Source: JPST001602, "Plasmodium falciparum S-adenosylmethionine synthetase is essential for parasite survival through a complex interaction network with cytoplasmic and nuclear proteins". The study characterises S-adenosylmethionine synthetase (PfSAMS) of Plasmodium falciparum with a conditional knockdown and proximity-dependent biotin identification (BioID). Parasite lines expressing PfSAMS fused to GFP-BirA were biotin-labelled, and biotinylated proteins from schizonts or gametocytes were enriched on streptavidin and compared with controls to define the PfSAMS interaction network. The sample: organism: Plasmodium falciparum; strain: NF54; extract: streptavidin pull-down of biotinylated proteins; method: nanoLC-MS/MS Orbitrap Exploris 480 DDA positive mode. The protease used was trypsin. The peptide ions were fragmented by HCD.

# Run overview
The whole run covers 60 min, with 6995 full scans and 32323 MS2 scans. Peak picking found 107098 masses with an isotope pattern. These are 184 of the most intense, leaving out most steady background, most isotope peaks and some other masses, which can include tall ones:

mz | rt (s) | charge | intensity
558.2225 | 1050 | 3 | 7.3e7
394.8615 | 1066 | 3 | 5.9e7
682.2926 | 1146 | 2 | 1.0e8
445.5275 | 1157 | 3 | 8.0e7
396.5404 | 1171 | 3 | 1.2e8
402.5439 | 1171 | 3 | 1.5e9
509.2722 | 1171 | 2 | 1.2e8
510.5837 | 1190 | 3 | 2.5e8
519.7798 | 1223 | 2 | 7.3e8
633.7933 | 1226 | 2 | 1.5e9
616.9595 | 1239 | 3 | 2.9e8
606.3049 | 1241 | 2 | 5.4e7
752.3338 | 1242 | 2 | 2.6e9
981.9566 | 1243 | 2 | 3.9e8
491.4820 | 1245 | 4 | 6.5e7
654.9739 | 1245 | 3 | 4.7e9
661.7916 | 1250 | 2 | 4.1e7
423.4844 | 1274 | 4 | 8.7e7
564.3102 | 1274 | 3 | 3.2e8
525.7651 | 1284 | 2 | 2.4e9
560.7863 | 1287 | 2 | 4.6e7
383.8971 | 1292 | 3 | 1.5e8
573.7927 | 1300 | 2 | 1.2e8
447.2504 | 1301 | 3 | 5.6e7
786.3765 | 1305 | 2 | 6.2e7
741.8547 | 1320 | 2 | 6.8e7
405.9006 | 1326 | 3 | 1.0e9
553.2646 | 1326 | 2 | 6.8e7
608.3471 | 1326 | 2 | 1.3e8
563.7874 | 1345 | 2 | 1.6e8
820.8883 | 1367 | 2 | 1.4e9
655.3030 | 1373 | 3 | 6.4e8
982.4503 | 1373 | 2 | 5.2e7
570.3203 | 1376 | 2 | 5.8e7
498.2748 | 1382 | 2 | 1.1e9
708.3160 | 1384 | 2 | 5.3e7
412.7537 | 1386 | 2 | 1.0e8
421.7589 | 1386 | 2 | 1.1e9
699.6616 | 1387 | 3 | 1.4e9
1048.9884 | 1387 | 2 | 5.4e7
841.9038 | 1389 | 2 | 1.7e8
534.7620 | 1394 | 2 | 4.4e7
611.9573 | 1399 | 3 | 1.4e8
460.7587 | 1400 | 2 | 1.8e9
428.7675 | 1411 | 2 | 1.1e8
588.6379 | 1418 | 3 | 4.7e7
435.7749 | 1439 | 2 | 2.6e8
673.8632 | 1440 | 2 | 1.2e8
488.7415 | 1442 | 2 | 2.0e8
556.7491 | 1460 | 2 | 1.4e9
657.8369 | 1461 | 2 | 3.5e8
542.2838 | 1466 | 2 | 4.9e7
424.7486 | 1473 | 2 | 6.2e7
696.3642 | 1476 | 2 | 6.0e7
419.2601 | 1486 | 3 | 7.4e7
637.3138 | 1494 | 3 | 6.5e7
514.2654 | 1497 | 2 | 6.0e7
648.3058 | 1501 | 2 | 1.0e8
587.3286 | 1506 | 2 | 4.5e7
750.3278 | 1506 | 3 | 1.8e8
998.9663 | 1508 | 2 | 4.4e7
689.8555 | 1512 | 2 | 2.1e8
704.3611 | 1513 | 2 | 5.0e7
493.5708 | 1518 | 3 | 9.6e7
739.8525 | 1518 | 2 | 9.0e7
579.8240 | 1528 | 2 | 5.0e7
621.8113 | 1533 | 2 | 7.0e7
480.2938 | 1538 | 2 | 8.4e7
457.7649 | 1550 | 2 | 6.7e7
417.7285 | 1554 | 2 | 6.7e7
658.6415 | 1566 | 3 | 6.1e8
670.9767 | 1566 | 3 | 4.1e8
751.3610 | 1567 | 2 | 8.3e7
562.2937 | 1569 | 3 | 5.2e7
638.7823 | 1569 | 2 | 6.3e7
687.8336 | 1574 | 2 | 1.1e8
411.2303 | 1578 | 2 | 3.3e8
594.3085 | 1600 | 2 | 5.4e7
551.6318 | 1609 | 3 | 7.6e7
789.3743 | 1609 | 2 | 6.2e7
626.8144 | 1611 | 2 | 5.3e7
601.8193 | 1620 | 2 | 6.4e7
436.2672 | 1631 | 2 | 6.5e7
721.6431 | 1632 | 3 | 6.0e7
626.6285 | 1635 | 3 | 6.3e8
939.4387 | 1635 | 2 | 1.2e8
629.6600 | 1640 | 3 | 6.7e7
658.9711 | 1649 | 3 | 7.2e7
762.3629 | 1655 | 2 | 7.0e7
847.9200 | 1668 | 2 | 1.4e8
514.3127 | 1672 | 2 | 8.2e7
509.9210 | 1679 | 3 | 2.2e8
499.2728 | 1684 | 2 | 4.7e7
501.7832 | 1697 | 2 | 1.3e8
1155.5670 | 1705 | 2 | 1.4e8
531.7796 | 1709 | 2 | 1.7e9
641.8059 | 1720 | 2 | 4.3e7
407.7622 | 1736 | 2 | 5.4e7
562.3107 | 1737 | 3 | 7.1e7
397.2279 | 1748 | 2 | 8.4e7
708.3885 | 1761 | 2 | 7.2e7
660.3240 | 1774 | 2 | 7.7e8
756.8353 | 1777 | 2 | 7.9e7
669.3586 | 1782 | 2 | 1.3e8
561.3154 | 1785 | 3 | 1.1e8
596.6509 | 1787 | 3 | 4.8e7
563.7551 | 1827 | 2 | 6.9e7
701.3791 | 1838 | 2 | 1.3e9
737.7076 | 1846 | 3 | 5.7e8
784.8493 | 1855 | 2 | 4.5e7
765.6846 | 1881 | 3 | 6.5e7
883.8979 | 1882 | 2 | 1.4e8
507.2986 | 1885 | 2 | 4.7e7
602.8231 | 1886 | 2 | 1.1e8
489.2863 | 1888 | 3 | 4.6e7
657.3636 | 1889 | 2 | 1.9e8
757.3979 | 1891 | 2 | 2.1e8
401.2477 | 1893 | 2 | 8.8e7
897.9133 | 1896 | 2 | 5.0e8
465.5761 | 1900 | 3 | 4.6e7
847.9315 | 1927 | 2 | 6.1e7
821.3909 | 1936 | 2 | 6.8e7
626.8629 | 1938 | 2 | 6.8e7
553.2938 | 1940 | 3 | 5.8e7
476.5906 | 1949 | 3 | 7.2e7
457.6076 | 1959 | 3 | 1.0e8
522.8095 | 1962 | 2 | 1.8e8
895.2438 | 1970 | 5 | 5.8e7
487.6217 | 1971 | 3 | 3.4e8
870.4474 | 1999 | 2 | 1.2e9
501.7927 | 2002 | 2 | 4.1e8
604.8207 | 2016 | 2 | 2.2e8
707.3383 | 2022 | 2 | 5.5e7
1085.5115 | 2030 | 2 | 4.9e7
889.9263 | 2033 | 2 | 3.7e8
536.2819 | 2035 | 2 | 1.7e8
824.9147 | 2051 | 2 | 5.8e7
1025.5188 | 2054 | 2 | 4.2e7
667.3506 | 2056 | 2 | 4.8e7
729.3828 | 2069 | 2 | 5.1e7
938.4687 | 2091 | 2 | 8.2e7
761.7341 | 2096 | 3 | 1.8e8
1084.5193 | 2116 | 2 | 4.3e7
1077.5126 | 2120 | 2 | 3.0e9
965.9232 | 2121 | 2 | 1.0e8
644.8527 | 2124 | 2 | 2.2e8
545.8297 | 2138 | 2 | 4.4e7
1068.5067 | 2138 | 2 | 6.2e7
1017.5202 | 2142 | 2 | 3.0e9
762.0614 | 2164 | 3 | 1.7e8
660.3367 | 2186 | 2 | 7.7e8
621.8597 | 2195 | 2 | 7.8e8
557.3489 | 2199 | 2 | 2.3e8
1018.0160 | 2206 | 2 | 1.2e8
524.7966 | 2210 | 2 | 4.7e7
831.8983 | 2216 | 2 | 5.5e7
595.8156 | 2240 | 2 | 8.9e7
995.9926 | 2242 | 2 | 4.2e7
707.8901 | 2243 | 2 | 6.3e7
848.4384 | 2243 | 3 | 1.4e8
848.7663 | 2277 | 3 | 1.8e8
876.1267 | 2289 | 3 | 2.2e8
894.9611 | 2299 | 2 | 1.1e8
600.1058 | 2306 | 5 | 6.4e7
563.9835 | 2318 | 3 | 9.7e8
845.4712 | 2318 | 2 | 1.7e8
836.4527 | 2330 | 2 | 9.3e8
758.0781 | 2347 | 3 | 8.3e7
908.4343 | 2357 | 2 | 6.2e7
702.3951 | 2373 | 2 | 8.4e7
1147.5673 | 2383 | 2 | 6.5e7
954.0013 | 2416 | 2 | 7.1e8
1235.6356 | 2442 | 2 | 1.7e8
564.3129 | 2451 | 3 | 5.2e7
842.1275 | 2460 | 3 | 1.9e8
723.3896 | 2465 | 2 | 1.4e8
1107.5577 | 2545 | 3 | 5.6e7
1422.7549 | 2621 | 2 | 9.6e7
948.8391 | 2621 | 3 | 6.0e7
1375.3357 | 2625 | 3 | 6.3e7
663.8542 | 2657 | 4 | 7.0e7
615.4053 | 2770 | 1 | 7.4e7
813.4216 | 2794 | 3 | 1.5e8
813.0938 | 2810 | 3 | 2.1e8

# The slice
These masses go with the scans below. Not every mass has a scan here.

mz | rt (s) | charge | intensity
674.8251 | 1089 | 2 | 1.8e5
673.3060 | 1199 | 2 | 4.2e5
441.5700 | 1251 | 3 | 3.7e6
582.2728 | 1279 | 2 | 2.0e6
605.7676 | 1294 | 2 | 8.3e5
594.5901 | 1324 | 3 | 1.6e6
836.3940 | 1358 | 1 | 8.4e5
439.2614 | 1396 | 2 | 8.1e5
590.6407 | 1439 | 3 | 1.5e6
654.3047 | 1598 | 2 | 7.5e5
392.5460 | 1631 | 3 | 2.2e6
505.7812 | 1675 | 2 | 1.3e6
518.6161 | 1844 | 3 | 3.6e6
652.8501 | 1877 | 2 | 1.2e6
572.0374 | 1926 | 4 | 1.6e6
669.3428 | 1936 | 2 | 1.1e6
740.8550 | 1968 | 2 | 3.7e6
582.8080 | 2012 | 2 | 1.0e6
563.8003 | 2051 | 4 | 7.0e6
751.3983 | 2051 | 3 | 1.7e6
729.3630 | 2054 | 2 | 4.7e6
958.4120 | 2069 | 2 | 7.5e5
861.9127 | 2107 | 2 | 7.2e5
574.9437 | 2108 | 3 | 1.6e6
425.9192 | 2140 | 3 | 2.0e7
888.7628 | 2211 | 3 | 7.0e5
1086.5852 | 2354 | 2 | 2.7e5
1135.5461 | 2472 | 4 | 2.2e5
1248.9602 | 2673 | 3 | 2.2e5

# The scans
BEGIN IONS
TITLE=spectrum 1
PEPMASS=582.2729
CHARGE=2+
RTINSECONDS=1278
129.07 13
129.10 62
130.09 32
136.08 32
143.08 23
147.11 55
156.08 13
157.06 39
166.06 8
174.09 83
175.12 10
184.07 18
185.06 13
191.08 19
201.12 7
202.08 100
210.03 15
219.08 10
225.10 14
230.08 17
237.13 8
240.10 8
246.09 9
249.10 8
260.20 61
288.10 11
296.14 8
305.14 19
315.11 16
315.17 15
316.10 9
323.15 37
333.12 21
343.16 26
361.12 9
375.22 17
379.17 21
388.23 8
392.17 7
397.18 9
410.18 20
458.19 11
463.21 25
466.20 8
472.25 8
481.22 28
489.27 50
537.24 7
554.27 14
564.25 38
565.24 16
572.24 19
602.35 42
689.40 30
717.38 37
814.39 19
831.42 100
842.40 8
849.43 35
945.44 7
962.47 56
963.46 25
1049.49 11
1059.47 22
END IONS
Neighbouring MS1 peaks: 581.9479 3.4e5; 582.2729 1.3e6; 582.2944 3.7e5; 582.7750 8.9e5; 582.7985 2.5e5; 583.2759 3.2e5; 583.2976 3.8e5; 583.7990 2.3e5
Putative IDs:
* NSMNDINDLK - 0.99
Peak assignments:
147.11	y1
260.20	y2
375.22	y3
489.27	y4
602.35	y5
717.38	y6
831.42	y7
962.47	y8
1049.49	y9
202.08	b2
333.12	b3
129.10	y1-H2O
130.09	y1-NH3
472.25	y4-NH3
814.39	y7-NH3
945.44	y8-NH3
184.07	b2-H2O
185.06	b2-NH3
315.11	b3-H2O
316.10	b3-NH3
174.09	a2
191.08	internal SM-CO
219.08	internal SM
230.08	internal ND
246.09	internal MN
343.16	internal NDI
361.12	internal MND
458.19	internal DIND

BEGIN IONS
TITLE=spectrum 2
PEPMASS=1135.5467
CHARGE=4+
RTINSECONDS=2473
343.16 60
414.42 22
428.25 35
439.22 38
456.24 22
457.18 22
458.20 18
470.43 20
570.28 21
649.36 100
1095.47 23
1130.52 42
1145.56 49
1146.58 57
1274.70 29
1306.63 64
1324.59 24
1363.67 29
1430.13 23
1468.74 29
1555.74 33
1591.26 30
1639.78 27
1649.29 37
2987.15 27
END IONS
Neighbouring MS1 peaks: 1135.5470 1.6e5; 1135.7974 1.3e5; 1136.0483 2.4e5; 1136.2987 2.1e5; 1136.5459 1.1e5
Putative IDs:
* LDNITNMDNVINPMNNINIIDNNHHVVC[+57.0215]EEIFEPIYEK picked at isotope +1 - 0.55
* something else - 0.45
Peak assignments:
439.22	y3
649.36	y5
1555.74	y12
1306.63	y21++
1591.26	y26++
343.16	b3
456.24	b4
1130.52	b10
1639.78	y27-NH3++
428.25	a4
457.18	internal NPMN

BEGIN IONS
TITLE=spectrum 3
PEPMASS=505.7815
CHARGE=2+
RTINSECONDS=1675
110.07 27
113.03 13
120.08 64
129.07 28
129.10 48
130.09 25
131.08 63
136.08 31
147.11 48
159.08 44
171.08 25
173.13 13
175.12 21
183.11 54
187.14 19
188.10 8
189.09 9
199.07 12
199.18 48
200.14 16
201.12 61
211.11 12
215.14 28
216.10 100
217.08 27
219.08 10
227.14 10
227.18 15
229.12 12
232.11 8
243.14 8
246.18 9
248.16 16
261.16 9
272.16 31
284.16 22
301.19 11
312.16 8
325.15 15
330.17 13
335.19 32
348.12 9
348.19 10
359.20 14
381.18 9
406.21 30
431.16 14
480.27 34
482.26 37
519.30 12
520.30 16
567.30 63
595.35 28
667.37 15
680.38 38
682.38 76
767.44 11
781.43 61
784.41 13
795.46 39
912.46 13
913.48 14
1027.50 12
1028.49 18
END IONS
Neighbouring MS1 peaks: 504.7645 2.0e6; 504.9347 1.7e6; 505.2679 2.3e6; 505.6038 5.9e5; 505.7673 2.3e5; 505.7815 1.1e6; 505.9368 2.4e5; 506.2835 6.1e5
Putative IDs:
* TNISIFSTK - 0.99
Peak assignments:
147.11	y1
248.16	y2
335.19	y3
482.26	y4
595.35	y5
682.38	y6
795.46	y7
216.10	b2
129.10	y1-H2O
130.09	y1-NH3
199.07	b2-NH3
312.16	b3-NH3
188.10	a2
301.19	a3
348.19	internal SIF
120.08	F immonium
Further peaks fit a co-eluting peptide: SALITDMTISPHAR, 3+, precursor 504.93. Ions: b2 159.08, y1 175.12, b3 272.16, y4 480.27, y5 567.30, y6 680.38, y9 1027.50

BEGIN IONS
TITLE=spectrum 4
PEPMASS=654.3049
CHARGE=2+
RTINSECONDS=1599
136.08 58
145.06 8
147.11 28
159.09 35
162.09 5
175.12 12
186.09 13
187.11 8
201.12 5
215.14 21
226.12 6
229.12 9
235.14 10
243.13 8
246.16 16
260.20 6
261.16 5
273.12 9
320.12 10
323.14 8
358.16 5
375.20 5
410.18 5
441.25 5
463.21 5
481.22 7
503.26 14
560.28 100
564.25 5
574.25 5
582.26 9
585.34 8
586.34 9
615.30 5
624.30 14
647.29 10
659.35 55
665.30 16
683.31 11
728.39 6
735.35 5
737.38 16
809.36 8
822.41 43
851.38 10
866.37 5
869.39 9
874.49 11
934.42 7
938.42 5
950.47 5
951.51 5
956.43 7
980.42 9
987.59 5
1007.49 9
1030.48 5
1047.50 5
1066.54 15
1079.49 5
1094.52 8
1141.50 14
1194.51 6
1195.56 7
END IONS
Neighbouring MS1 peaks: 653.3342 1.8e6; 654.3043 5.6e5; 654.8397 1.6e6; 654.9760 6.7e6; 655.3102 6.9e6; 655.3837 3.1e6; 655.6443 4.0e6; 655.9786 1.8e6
Putative IDs:
* IDVNMDQMDVK - 0.90
Peak assignments:
147.11	y1
735.35	y6
866.37	y7
980.42	y8
1079.49	y9
1194.51	y10
229.12	b2
201.12	a2
Further peaks fit a co-eluting peptide: DGFIDKEEIIK, 2+, precursor 653.85. Ions: y2 260.20, b3 320.12, y7 874.49, b8 934.42, b9 1047.50

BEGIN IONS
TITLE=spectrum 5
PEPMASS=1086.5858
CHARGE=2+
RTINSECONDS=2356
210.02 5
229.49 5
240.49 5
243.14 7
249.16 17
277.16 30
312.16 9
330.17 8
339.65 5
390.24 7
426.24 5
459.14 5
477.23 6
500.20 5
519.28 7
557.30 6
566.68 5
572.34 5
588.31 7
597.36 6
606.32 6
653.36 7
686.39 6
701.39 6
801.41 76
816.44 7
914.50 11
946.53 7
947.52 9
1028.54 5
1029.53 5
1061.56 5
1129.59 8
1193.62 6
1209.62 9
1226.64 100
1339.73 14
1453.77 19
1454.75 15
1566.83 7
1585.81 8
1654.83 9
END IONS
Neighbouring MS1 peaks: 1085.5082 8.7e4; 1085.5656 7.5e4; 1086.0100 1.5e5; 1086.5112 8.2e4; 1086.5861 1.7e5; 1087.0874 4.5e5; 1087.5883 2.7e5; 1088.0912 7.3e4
Putative IDs:
* YLIESINLPTNLPLNDSQK - 0.99
Peak assignments:
477.23	y4
801.41	y7
914.50	y8
1028.54	y9
1129.59	y10
1226.64	y11
1339.73	y12
1453.77	y13
1566.83	y14
277.16	b2
390.24	b3
519.28	b4
606.32	b5
946.53	b8
1209.62	y11-NH3
588.31	b5-H2O
701.39	b6-H2O
249.16	a2
243.14	internal IE
312.16	internal IES-H2O
330.17	internal IES
1029.53	y9 isotope

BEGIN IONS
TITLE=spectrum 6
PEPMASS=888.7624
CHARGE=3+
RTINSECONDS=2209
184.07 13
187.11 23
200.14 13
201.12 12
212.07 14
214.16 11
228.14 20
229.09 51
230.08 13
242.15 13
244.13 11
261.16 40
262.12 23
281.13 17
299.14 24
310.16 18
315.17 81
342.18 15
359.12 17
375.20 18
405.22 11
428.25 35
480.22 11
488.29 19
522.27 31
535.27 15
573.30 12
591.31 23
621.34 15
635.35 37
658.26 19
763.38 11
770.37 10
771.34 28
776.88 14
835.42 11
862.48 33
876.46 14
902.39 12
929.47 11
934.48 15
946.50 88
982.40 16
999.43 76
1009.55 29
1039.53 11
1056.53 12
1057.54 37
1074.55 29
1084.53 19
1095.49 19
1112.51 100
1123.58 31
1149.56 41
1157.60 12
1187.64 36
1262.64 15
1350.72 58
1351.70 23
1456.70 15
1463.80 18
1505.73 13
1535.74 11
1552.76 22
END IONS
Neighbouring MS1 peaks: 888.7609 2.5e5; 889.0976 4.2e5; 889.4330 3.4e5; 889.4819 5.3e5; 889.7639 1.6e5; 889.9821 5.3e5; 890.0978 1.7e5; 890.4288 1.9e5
Putative IDs:
* NNIYQHNDIPSNMNFNIFNINK - 0.99
Peak assignments:
261.16	y2
488.29	y4
635.35	y5
862.48	y7
1009.55	y8
1123.58	y9
1552.76	y13
776.88	y13++
229.09	b2
342.18	b3
770.37	b6
999.43	b8
1112.51	b9
771.34	b13++
244.13	y2-NH3
1535.74	y13-NH3
212.07	b2-NH3
982.40	b8-NH3
1095.49	b9-NH3
281.13	internal PSN-H2O
299.14	internal PSN
375.20	internal FNI
405.22	internal IYQ
480.22	internal HNDI
Further peaks fit a co-eluting peptide: SVQIYIQPDIVFNNK, 2+, precursor 889.48. Ions: b2 187.11, b3 315.17, b4 428.25, y4 522.27, b5 591.31, y5 621.34, y8 946.50, y10 1187.64, y12 1463.80

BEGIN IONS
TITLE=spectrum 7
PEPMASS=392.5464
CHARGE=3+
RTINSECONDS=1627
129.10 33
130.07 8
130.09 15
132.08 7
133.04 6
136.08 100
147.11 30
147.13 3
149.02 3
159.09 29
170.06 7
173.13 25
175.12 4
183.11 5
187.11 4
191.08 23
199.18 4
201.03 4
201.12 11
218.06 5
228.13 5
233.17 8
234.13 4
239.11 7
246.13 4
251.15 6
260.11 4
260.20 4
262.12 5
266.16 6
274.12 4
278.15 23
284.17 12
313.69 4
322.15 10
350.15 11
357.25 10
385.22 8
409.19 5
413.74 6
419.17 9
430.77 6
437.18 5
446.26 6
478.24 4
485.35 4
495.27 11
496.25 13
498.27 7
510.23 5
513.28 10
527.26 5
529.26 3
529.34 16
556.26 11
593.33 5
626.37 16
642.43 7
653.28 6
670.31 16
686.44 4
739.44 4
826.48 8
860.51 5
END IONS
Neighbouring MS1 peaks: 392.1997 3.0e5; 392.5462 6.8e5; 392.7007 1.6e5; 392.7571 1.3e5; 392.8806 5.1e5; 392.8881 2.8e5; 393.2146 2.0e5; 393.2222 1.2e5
Putative IDs:
* YWSLIQTHK - 0.99
Peak assignments:
147.11	y1
284.17	y2
385.22	y3
513.28	y4
626.37	y5
313.69	y5++
739.44	y6
826.48	y7
413.74	y7++
350.15	b2
437.18	b3
129.10	y1-H2O
130.09	y1-NH3
266.16	y2-H2O
495.27	y4-H2O
496.25	y4-NH3
498.27	y8-NH3++
419.17	b3-H2O
322.15	a2
409.19	a3
173.13	internal SL-CO
183.11	internal SL-H2O
201.12	internal SL
239.11	internal TH
274.12	internal WS
136.08	Y immonium
159.09	W immonium

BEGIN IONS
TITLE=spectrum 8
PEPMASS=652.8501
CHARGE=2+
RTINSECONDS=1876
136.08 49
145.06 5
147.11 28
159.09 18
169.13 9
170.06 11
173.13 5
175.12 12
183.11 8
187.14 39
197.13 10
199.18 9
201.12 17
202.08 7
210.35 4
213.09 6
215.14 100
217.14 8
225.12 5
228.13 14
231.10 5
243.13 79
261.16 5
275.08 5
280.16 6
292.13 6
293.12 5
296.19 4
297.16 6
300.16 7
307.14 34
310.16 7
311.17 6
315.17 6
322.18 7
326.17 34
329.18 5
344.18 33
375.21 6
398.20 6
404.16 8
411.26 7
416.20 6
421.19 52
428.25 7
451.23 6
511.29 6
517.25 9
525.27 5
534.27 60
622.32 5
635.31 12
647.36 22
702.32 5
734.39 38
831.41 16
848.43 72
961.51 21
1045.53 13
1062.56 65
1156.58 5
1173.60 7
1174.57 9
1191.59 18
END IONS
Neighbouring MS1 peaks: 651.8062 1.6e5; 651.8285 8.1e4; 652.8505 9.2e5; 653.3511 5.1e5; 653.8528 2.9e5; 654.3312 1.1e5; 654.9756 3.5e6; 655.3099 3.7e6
Putative IDs:
* IETLNSILNC[+57.0215]K - 0.99
Peak assignments:
147.11	y1
307.14	y2
421.19	y3
534.27	y4
647.36	y5
734.39	y6
848.43	y7
961.51	y8
1062.56	y9
1191.59	y10
243.13	b2
344.18	b3
404.16	y3-NH3
517.25	y4-NH3
831.41	y7-NH3
416.20	y7-NH3++
1045.53	y9-NH3
1173.60	y10-H2O
1174.57	y10-NH3
225.12	b2-H2O
326.17	b3-H2O
215.14	a2
173.13	internal SI-CO
183.11	internal SI-H2O
201.12	internal SI
202.08	internal NS
213.09	internal ET-H2O
228.13	internal LN
231.10	internal ET
275.08	internal NC[+57.0215]
297.16	internal LNS-H2O
311.17	internal TLN-H2O
315.17	internal LNS
329.18	internal TLN
428.25	internal LNSI

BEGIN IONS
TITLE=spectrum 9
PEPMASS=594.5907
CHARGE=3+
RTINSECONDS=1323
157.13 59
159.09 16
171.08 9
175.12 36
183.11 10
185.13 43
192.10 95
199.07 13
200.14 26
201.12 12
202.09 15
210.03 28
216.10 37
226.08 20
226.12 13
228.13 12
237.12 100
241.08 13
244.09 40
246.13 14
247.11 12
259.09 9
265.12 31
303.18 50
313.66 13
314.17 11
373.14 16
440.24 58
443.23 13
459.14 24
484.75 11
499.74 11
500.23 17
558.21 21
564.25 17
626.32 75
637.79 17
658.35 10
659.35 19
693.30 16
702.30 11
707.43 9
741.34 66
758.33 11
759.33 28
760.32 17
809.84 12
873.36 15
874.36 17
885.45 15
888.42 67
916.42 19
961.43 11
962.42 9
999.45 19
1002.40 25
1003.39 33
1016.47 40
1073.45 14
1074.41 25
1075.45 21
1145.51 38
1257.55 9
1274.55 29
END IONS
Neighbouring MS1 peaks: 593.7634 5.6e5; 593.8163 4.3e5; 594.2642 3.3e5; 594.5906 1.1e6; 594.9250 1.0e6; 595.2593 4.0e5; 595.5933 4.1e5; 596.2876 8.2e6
Putative IDs:
* YTNEEEQFDWHQR - 0.99
Peak assignments:
175.12	y1
303.18	y2
440.24	y3
626.32	y4
313.66	y4++
741.34	y5
888.42	y6
1016.47	y7
1145.51	y8
1274.55	y9
637.79	y9++
702.30	y10++
759.33	y11++
809.84	y12++
265.12	b2
999.45	y7-NH3
499.74	y7-H2O++
500.23	y7-NH3++
564.25	y8-H2O++
693.30	y10-H2O++
247.11	b2-H2O
237.12	a2
216.10	internal TN
226.08	internal NE-H2O
241.08	internal EE-H2O
244.09	internal NE
259.09	internal EE
373.14	internal NEE
159.09	W immonium

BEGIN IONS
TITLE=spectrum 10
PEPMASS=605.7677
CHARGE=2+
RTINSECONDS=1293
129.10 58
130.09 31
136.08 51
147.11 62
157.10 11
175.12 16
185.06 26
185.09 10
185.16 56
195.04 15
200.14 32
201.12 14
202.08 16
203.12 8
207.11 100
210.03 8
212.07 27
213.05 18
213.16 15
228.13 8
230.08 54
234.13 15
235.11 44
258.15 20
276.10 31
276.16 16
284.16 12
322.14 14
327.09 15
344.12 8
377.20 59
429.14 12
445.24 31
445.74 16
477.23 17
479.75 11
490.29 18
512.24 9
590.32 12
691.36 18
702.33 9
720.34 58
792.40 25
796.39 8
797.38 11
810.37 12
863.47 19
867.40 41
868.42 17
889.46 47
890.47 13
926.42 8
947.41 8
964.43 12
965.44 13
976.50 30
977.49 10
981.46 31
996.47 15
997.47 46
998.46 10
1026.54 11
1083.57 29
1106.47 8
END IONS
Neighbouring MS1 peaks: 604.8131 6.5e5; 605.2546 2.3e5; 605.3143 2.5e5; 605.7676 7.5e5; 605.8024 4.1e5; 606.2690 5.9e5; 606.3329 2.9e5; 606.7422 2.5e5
Putative IDs:
* DNNFDDITEK - 0.99
Peak assignments:
147.11	y1
276.16	y2
377.20	y3
490.29	y4
720.34	y6
867.40	y7
981.46	y8
230.08	b2
344.12	b3
129.10	y1-H2O
130.09	y1-NH3
258.15	y2-H2O
702.33	y6-H2O
964.43	y8-NH3
212.07	b2-H2O
213.05	b2-NH3
327.09	b3-NH3
202.08	a2
965.44	y8-NH3 isotope
Further peaks fit a co-eluting peptide: SFSPTTINTDK, 2+, precursor 605.80. Ions: b2 235.11, b3 322.14, y4 477.23, y5 590.32, y9 976.50

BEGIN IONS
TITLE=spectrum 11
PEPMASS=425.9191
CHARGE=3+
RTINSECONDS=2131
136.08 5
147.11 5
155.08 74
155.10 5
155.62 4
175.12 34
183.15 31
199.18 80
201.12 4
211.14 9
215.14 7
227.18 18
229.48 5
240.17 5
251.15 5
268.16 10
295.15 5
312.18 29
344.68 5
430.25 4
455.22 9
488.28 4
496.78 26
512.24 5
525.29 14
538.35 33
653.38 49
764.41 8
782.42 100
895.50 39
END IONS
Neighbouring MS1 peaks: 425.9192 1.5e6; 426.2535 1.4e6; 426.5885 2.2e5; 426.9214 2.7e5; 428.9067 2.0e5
Putative IDs:
* LLGPIEDILHR - 0.99
Peak assignments:
175.12	y1
312.18	y2
538.35	y4
653.38	y5
782.42	y6
895.50	y7
496.78	y8++
525.29	y9++
227.18	b2
295.15	y2-NH3
764.41	y6-H2O
199.18	a2
155.08	internal GP
183.15	internal PI-CO
211.14	internal PI
251.15	internal LH
268.16	internal LGP

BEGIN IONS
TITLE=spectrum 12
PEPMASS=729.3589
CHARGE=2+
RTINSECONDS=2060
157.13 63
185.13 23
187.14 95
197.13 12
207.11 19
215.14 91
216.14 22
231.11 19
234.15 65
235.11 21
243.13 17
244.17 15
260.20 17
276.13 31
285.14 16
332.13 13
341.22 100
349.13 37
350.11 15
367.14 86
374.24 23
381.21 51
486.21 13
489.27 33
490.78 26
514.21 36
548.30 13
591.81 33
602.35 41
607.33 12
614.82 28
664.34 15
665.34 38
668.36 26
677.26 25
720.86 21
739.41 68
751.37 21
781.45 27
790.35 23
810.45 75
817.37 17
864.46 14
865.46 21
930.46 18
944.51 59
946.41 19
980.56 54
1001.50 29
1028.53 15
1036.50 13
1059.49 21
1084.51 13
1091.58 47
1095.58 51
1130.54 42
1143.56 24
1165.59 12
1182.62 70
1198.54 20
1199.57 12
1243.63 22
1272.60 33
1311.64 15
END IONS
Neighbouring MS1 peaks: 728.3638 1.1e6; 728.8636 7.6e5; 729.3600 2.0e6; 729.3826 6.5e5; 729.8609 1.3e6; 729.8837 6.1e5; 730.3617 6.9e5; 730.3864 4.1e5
Putative IDs:
* DNHFYISSIFSK - 0.99
Peak assignments:
234.15	y2
381.21	y3
668.36	y6
781.45	y7
944.51	y8
1091.58	y9
614.82	y10++
367.14	b3
514.21	b4
790.35	b6
216.14	y2-H2O
349.13	b3-H2O
350.11	b3-NH3
946.41	b8-H2O
1059.49	b9-H2O
486.21	a4
Further peaks fit a co-eluting peptide: TLIEALDTMEPPK, 2+, precursor 729.38. Ions: b2 215.14, y2 244.17, y3 341.22, y7 817.37, y8 930.46, y9 1001.50, y10 1130.54, y11 1243.63

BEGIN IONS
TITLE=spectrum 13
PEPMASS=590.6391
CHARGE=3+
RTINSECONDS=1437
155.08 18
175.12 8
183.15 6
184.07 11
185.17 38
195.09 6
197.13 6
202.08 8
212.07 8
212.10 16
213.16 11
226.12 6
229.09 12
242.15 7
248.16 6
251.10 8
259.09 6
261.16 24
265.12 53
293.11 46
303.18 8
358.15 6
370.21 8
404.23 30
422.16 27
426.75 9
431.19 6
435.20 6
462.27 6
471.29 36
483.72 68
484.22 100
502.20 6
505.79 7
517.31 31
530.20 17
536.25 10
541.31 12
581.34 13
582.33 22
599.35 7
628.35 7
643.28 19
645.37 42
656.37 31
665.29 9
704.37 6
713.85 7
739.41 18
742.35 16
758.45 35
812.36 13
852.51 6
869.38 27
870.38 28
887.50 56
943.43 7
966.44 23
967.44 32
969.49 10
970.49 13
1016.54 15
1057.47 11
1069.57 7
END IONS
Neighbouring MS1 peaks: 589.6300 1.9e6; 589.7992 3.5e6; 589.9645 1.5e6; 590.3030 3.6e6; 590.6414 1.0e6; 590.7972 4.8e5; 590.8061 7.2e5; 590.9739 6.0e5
Putative IDs:
* DYNHIVSNNIQPINK picked at isotope +1 - 0.99
Peak assignments:
261.16	y2
471.29	y4
599.35	y5
530.20	b4
643.28	b5
742.35	b6
943.43	b8
1057.47	b9
582.33	y5-NH3
812.36	b7-NH3
251.10	a2
502.20	a4

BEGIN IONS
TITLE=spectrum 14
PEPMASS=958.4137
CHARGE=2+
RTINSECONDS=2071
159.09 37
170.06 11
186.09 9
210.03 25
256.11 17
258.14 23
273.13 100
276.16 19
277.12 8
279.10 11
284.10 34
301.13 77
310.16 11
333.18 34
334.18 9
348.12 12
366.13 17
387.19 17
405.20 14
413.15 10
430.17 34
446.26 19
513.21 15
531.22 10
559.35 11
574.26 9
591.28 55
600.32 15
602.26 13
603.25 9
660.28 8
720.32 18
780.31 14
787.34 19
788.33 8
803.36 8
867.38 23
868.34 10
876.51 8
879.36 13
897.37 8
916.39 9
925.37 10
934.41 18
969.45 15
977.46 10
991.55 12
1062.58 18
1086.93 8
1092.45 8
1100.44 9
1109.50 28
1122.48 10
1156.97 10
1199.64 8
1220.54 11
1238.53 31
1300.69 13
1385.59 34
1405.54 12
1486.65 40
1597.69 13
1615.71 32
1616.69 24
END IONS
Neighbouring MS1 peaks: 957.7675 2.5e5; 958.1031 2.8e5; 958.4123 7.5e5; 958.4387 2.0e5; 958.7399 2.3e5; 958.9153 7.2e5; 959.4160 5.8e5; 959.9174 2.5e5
Putative IDs:
* NWETFENQFEWEEK - 0.99
Peak assignments:
276.16	y2
405.20	y3
591.28	y4
720.32	y5
867.38	y6
1109.50	y8
1238.53	y9
1385.59	y10
1486.65	y11
1615.71	y12
301.13	b2
430.17	b3
531.22	b4
258.14	y2-H2O
387.19	y3-H2O
1597.69	y12-H2O
284.10	b2-NH3
413.15	b3-NH3
513.21	b4-H2O
660.28	b5-H2O
273.13	a2
277.12	internal FE
159.09	W immonium

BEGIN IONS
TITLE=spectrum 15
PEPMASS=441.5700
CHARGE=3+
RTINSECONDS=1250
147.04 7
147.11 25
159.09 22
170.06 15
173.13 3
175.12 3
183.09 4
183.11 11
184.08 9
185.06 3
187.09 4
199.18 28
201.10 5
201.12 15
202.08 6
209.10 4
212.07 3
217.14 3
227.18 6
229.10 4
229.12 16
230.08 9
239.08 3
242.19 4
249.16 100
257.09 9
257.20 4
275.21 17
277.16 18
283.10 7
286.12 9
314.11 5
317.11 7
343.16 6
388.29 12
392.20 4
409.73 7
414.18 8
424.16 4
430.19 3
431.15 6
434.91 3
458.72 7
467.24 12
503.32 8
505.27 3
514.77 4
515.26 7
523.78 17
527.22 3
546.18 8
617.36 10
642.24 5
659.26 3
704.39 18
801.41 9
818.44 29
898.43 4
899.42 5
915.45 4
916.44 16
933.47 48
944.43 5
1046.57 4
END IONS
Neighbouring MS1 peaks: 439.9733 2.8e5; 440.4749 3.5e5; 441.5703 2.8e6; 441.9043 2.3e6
Putative IDs:
* YLLDNSNDIKK - 0.99
Peak assignments:
147.11	y1
275.21	y2
388.29	y3
503.32	y4
617.36	y5
704.39	y6
818.44	y7
409.73	y7++
933.47	y8
467.24	y8++
523.78	y9++
277.16	b2
505.27	b4
257.20	y2-H2O
801.41	y7-NH3
915.45	y8-H2O
916.44	y8-NH3
458.72	y8-NH3++
514.77	y9-H2O++
515.26	y9-NH3++
249.16	a2
199.18	internal LL-CO
201.12	internal LD-CO
202.08	internal NS
227.18	internal LL
229.12	internal LD
230.08	internal DN
242.19	internal IK
317.11	internal DNS
343.16	internal LDN
431.15	internal DNSN

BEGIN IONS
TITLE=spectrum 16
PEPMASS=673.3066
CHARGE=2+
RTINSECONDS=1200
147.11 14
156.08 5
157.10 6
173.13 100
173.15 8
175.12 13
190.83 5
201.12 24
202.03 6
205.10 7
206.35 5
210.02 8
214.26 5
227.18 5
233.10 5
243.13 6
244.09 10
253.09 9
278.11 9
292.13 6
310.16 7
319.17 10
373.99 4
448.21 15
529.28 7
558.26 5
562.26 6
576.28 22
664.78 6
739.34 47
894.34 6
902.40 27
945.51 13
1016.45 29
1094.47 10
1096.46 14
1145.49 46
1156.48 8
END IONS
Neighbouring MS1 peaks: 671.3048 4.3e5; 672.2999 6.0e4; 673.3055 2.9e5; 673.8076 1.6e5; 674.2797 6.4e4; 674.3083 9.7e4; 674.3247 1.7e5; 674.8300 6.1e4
Putative IDs:
* SIENYYQESGR - 0.99
Peak assignments:
175.12	y1
319.17	y3
448.21	y4
576.28	y5
739.34	y6
902.40	y7
1016.45	y8
1145.49	y9
201.12	b2
558.26	y5-H2O
1096.46	b9-H2O
173.13	a2
664.78	precursor-NH3++
243.13	internal IE
244.09	internal EN
278.11	internal NY
292.13	internal YQ

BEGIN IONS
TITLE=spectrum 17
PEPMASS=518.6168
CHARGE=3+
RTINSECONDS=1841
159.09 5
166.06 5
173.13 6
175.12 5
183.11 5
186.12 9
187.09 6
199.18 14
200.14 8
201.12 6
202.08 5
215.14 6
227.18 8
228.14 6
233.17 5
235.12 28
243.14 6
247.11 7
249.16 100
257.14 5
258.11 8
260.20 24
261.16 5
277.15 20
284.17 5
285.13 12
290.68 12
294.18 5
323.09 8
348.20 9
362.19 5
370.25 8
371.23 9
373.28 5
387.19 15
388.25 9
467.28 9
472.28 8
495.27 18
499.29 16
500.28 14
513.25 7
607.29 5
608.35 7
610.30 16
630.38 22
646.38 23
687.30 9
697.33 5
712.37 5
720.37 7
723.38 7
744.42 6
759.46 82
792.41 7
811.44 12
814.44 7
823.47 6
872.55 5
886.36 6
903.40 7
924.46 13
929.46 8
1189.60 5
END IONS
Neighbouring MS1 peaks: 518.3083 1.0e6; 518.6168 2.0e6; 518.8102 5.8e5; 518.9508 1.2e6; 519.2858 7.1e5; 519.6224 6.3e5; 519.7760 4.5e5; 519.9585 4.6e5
Putative IDs:
* LPHFIDSNLEQIK - 0.99
Peak assignments:
260.20	y2
388.25	y3
630.38	y5
744.42	y6
348.20	b3
495.27	b4
608.35	b5
723.38	b6
362.19	b6++
924.46	b8
370.25	y3-H2O
371.23	y3-NH3
499.29	y4-H2O
814.44	y7-NH3
929.46	y8-NH3
1189.60	y10-NH3
712.37	y12-NH3++
792.41	b7-H2O
467.28	a4
513.25	internal HFID
610.30	internal PHFID
697.33	internal PHFIDS

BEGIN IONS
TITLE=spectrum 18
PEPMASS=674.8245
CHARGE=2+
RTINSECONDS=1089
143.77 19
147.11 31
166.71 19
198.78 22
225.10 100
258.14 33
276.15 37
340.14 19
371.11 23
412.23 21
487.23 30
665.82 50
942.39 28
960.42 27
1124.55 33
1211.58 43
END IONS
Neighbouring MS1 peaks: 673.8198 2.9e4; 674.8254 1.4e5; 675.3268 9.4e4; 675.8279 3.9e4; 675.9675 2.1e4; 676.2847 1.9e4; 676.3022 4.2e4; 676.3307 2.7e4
Putative IDs:
* HSYVDQETLEK - 0.99
Peak assignments:
147.11	y1
276.15	y2
1124.55	y9
1211.58	y10
225.10	b2
487.23	b4
960.42	b8
258.14	y2-H2O
942.39	b8-H2O
665.82	precursor-H2O++

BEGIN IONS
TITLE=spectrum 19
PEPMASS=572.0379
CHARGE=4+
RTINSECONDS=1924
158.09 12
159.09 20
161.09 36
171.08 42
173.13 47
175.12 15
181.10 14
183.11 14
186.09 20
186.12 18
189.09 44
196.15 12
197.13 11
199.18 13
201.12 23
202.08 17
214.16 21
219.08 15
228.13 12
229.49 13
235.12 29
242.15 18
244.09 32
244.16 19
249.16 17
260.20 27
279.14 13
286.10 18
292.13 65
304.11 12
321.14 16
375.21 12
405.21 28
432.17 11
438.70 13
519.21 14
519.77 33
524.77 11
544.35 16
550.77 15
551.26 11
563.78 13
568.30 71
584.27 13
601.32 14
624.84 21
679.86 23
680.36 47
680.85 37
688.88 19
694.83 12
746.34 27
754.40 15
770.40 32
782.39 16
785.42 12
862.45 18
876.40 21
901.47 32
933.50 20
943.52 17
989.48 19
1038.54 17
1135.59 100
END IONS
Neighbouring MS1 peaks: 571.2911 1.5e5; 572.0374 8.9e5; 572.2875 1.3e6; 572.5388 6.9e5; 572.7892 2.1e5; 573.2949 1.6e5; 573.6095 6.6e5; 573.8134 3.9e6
Putative IDs:
* STDQSNLYQLPHFDEHLIK - 0.99
Peak assignments:
260.20	y2
754.40	y6
901.47	y7
1038.54	y8
519.77	y8++
1135.59	y9
568.30	y9++
624.84	y10++
688.88	y11++
770.40	y12++
189.09	b2
304.11	b3
432.17	b4
519.21	b5
746.34	b7
679.86	y11-H2O++
680.36	y11-NH3++
171.08	b2-H2O
286.10	b3-H2O
161.09	a2
202.08	internal SN
214.16	internal QL-CO
228.13	internal NL
235.12	internal PH
242.15	internal QL
244.09	internal DQ
292.13	internal YQ
405.21	internal LYQ

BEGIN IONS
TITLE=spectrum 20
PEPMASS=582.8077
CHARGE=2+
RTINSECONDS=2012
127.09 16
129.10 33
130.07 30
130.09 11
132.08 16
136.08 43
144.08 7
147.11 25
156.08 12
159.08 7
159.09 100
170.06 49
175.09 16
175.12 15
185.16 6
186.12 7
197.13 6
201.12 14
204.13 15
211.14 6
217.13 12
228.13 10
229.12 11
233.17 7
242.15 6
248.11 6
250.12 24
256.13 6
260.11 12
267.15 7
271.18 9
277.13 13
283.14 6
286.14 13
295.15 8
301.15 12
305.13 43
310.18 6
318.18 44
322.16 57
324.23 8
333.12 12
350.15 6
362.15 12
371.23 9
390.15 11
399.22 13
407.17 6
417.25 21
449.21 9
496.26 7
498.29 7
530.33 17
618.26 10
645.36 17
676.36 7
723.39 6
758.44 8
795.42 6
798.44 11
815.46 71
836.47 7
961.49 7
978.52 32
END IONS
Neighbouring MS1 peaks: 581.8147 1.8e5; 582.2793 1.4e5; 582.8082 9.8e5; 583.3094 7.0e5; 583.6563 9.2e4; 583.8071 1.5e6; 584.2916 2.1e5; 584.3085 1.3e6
Putative IDs:
* WYGLDLVNGK - 0.99
Peak assignments:
147.11	y1
204.13	y2
318.18	y3
417.25	y4
530.33	y5
645.36	y6
758.44	y7
815.46	y8
978.52	y9
350.15	b2
407.17	b3
129.10	y1-H2O
130.09	y1-NH3
186.12	y2-H2O
301.15	y3-NH3
798.44	y8-NH3
322.16	a2
201.12	internal LD-CO
229.12	internal LD
286.14	internal GLD
399.22	internal GLDL
136.08	Y immonium
159.09	W immonium

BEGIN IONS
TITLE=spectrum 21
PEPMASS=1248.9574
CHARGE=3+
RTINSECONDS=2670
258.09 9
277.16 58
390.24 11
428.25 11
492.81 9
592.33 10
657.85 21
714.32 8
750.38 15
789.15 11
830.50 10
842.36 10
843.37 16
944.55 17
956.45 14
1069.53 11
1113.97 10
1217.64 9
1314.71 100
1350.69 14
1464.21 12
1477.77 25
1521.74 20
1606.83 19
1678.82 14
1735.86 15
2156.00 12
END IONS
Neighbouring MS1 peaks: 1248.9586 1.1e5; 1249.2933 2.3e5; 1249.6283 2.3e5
Putative IDs:
* LYISNLDNISDDILKEYEEYPC[+57.0215]INTQELIVK - 0.90
Peak assignments:
830.50	y7
944.55	y8
1217.64	y10
1314.71	y11
657.85	y11++
1477.77	y12
1606.83	y13
1735.86	y14
277.16	b2
390.24	b3
1069.53	y17-H2O++
258.09	internal PC[+57.0215]
428.25	internal ISNL
714.32	internal PC[+57.0215]INTQ

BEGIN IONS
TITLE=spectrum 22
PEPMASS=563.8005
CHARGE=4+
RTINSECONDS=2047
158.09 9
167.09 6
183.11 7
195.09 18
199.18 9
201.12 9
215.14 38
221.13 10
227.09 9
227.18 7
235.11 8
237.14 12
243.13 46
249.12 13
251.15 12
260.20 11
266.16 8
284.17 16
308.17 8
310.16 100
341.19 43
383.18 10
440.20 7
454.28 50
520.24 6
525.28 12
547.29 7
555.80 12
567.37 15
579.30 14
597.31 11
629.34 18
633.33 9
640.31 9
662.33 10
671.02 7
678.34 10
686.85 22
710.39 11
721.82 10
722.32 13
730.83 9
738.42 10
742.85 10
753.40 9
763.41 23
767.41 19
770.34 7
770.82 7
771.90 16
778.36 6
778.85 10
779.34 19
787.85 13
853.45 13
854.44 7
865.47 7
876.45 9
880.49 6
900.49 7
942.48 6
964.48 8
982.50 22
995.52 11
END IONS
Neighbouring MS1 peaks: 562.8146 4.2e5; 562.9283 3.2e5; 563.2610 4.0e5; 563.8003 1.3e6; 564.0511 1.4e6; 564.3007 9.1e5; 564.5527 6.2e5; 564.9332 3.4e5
Putative IDs:
* IELK[+226.0776]GIDFKEDGNILGHK - 0.90
Peak assignments:
284.17	y2
341.19	y3
454.28	y4
567.37	y5
738.42	y7
853.45	y8
982.50	y9
555.80	y10++
629.34	y11++
686.85	y12++
771.90	y14++
243.13	b2
710.39	b4
767.41	b5
880.49	b6
995.52	b7
266.16	y2-H2O
964.48	y9-H2O
678.34	y12-NH3++
215.14	a2
167.09	internal GH-CO
195.09	internal GH
199.18	internal IL-CO
227.18	internal IL
308.17	internal LGH
520.24	internal DFKE
525.28	internal LK[+226.0776]G
640.31	internal K[+226.0776]GID

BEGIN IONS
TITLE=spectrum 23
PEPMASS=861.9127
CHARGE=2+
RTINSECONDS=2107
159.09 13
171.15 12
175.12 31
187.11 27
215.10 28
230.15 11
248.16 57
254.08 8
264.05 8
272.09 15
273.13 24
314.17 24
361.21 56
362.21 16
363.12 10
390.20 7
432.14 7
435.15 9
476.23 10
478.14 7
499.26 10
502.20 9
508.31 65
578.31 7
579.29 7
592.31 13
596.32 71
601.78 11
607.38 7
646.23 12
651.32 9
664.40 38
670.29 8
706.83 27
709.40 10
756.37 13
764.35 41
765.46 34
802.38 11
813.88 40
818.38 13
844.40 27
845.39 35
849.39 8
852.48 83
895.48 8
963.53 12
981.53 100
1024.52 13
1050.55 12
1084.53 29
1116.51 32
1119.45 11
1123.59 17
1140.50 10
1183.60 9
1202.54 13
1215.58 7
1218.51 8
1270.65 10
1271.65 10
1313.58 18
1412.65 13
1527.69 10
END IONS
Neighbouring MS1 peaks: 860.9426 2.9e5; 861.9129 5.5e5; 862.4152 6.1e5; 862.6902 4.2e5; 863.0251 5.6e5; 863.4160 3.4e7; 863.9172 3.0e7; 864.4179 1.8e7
Putative IDs:
* N[+0.9840]SSYFVEWIPHNTK - 0.95
Peak assignments:
248.16	y2
362.21	y3
499.26	y4
596.32	y5
709.40	y6
895.48	y7
1024.52	y8
1123.59	y9
1270.65	y10
230.15	y2-H2O
578.31	y5-H2O
579.29	y5-NH3
272.09	b3-H2O
435.15	b4-H2O
159.09	W immonium
1271.65	y10 isotope

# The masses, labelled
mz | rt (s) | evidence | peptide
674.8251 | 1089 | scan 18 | HSYVDQETLEK
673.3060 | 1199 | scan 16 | SIENYYQESGR
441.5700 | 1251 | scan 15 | YLLDNSNDIKK
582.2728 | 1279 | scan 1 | NSMNDINDLK
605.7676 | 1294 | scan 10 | DNNFDDITEK
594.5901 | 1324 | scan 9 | YTNEEEQFDWHQR
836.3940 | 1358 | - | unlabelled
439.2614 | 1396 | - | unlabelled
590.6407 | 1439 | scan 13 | DYNHIVSNNIQPINK picked at isotope +1
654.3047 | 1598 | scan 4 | IDVNMDQMDVK
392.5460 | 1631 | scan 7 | YWSLIQTHK
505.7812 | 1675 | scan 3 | TNISIFSTK
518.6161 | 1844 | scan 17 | LPHFIDSNLEQIK
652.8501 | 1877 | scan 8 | IETLNSILNC[+57.0215]K
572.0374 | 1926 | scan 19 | STDQSNLYQLPHFDEHLIK
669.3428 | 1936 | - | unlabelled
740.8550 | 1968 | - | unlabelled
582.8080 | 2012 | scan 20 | WYGLDLVNGK
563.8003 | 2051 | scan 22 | IELK[+226.0776]GIDFKEDGNILGHK
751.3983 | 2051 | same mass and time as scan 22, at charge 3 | IELK[+226.0776]GIDFKEDGNILGHK
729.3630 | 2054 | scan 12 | DNHFYISSIFSK
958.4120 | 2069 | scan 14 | NWETFENQFEWEEK
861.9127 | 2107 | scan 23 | N[+0.9840]SSYFVEWIPHNTK
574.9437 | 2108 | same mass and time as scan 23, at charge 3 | N[+0.9840]SSYFVEWIPHNTK
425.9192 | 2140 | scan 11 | LLGPIEDILHR
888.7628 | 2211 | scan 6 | NNIYQHNDIPSNMNFNIFNINK
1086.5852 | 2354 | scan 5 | YLIESINLPTNLPLNDSQK
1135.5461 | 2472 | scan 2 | LDNITNMDNVINPMNNINIIDNNHHVVC[+57.0215]EEIFEPIYEK picked at isotope +1 (uncertain)
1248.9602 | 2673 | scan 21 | LYISNLDNISDDILKEYEEYPC[+57.0215]INTQELIVK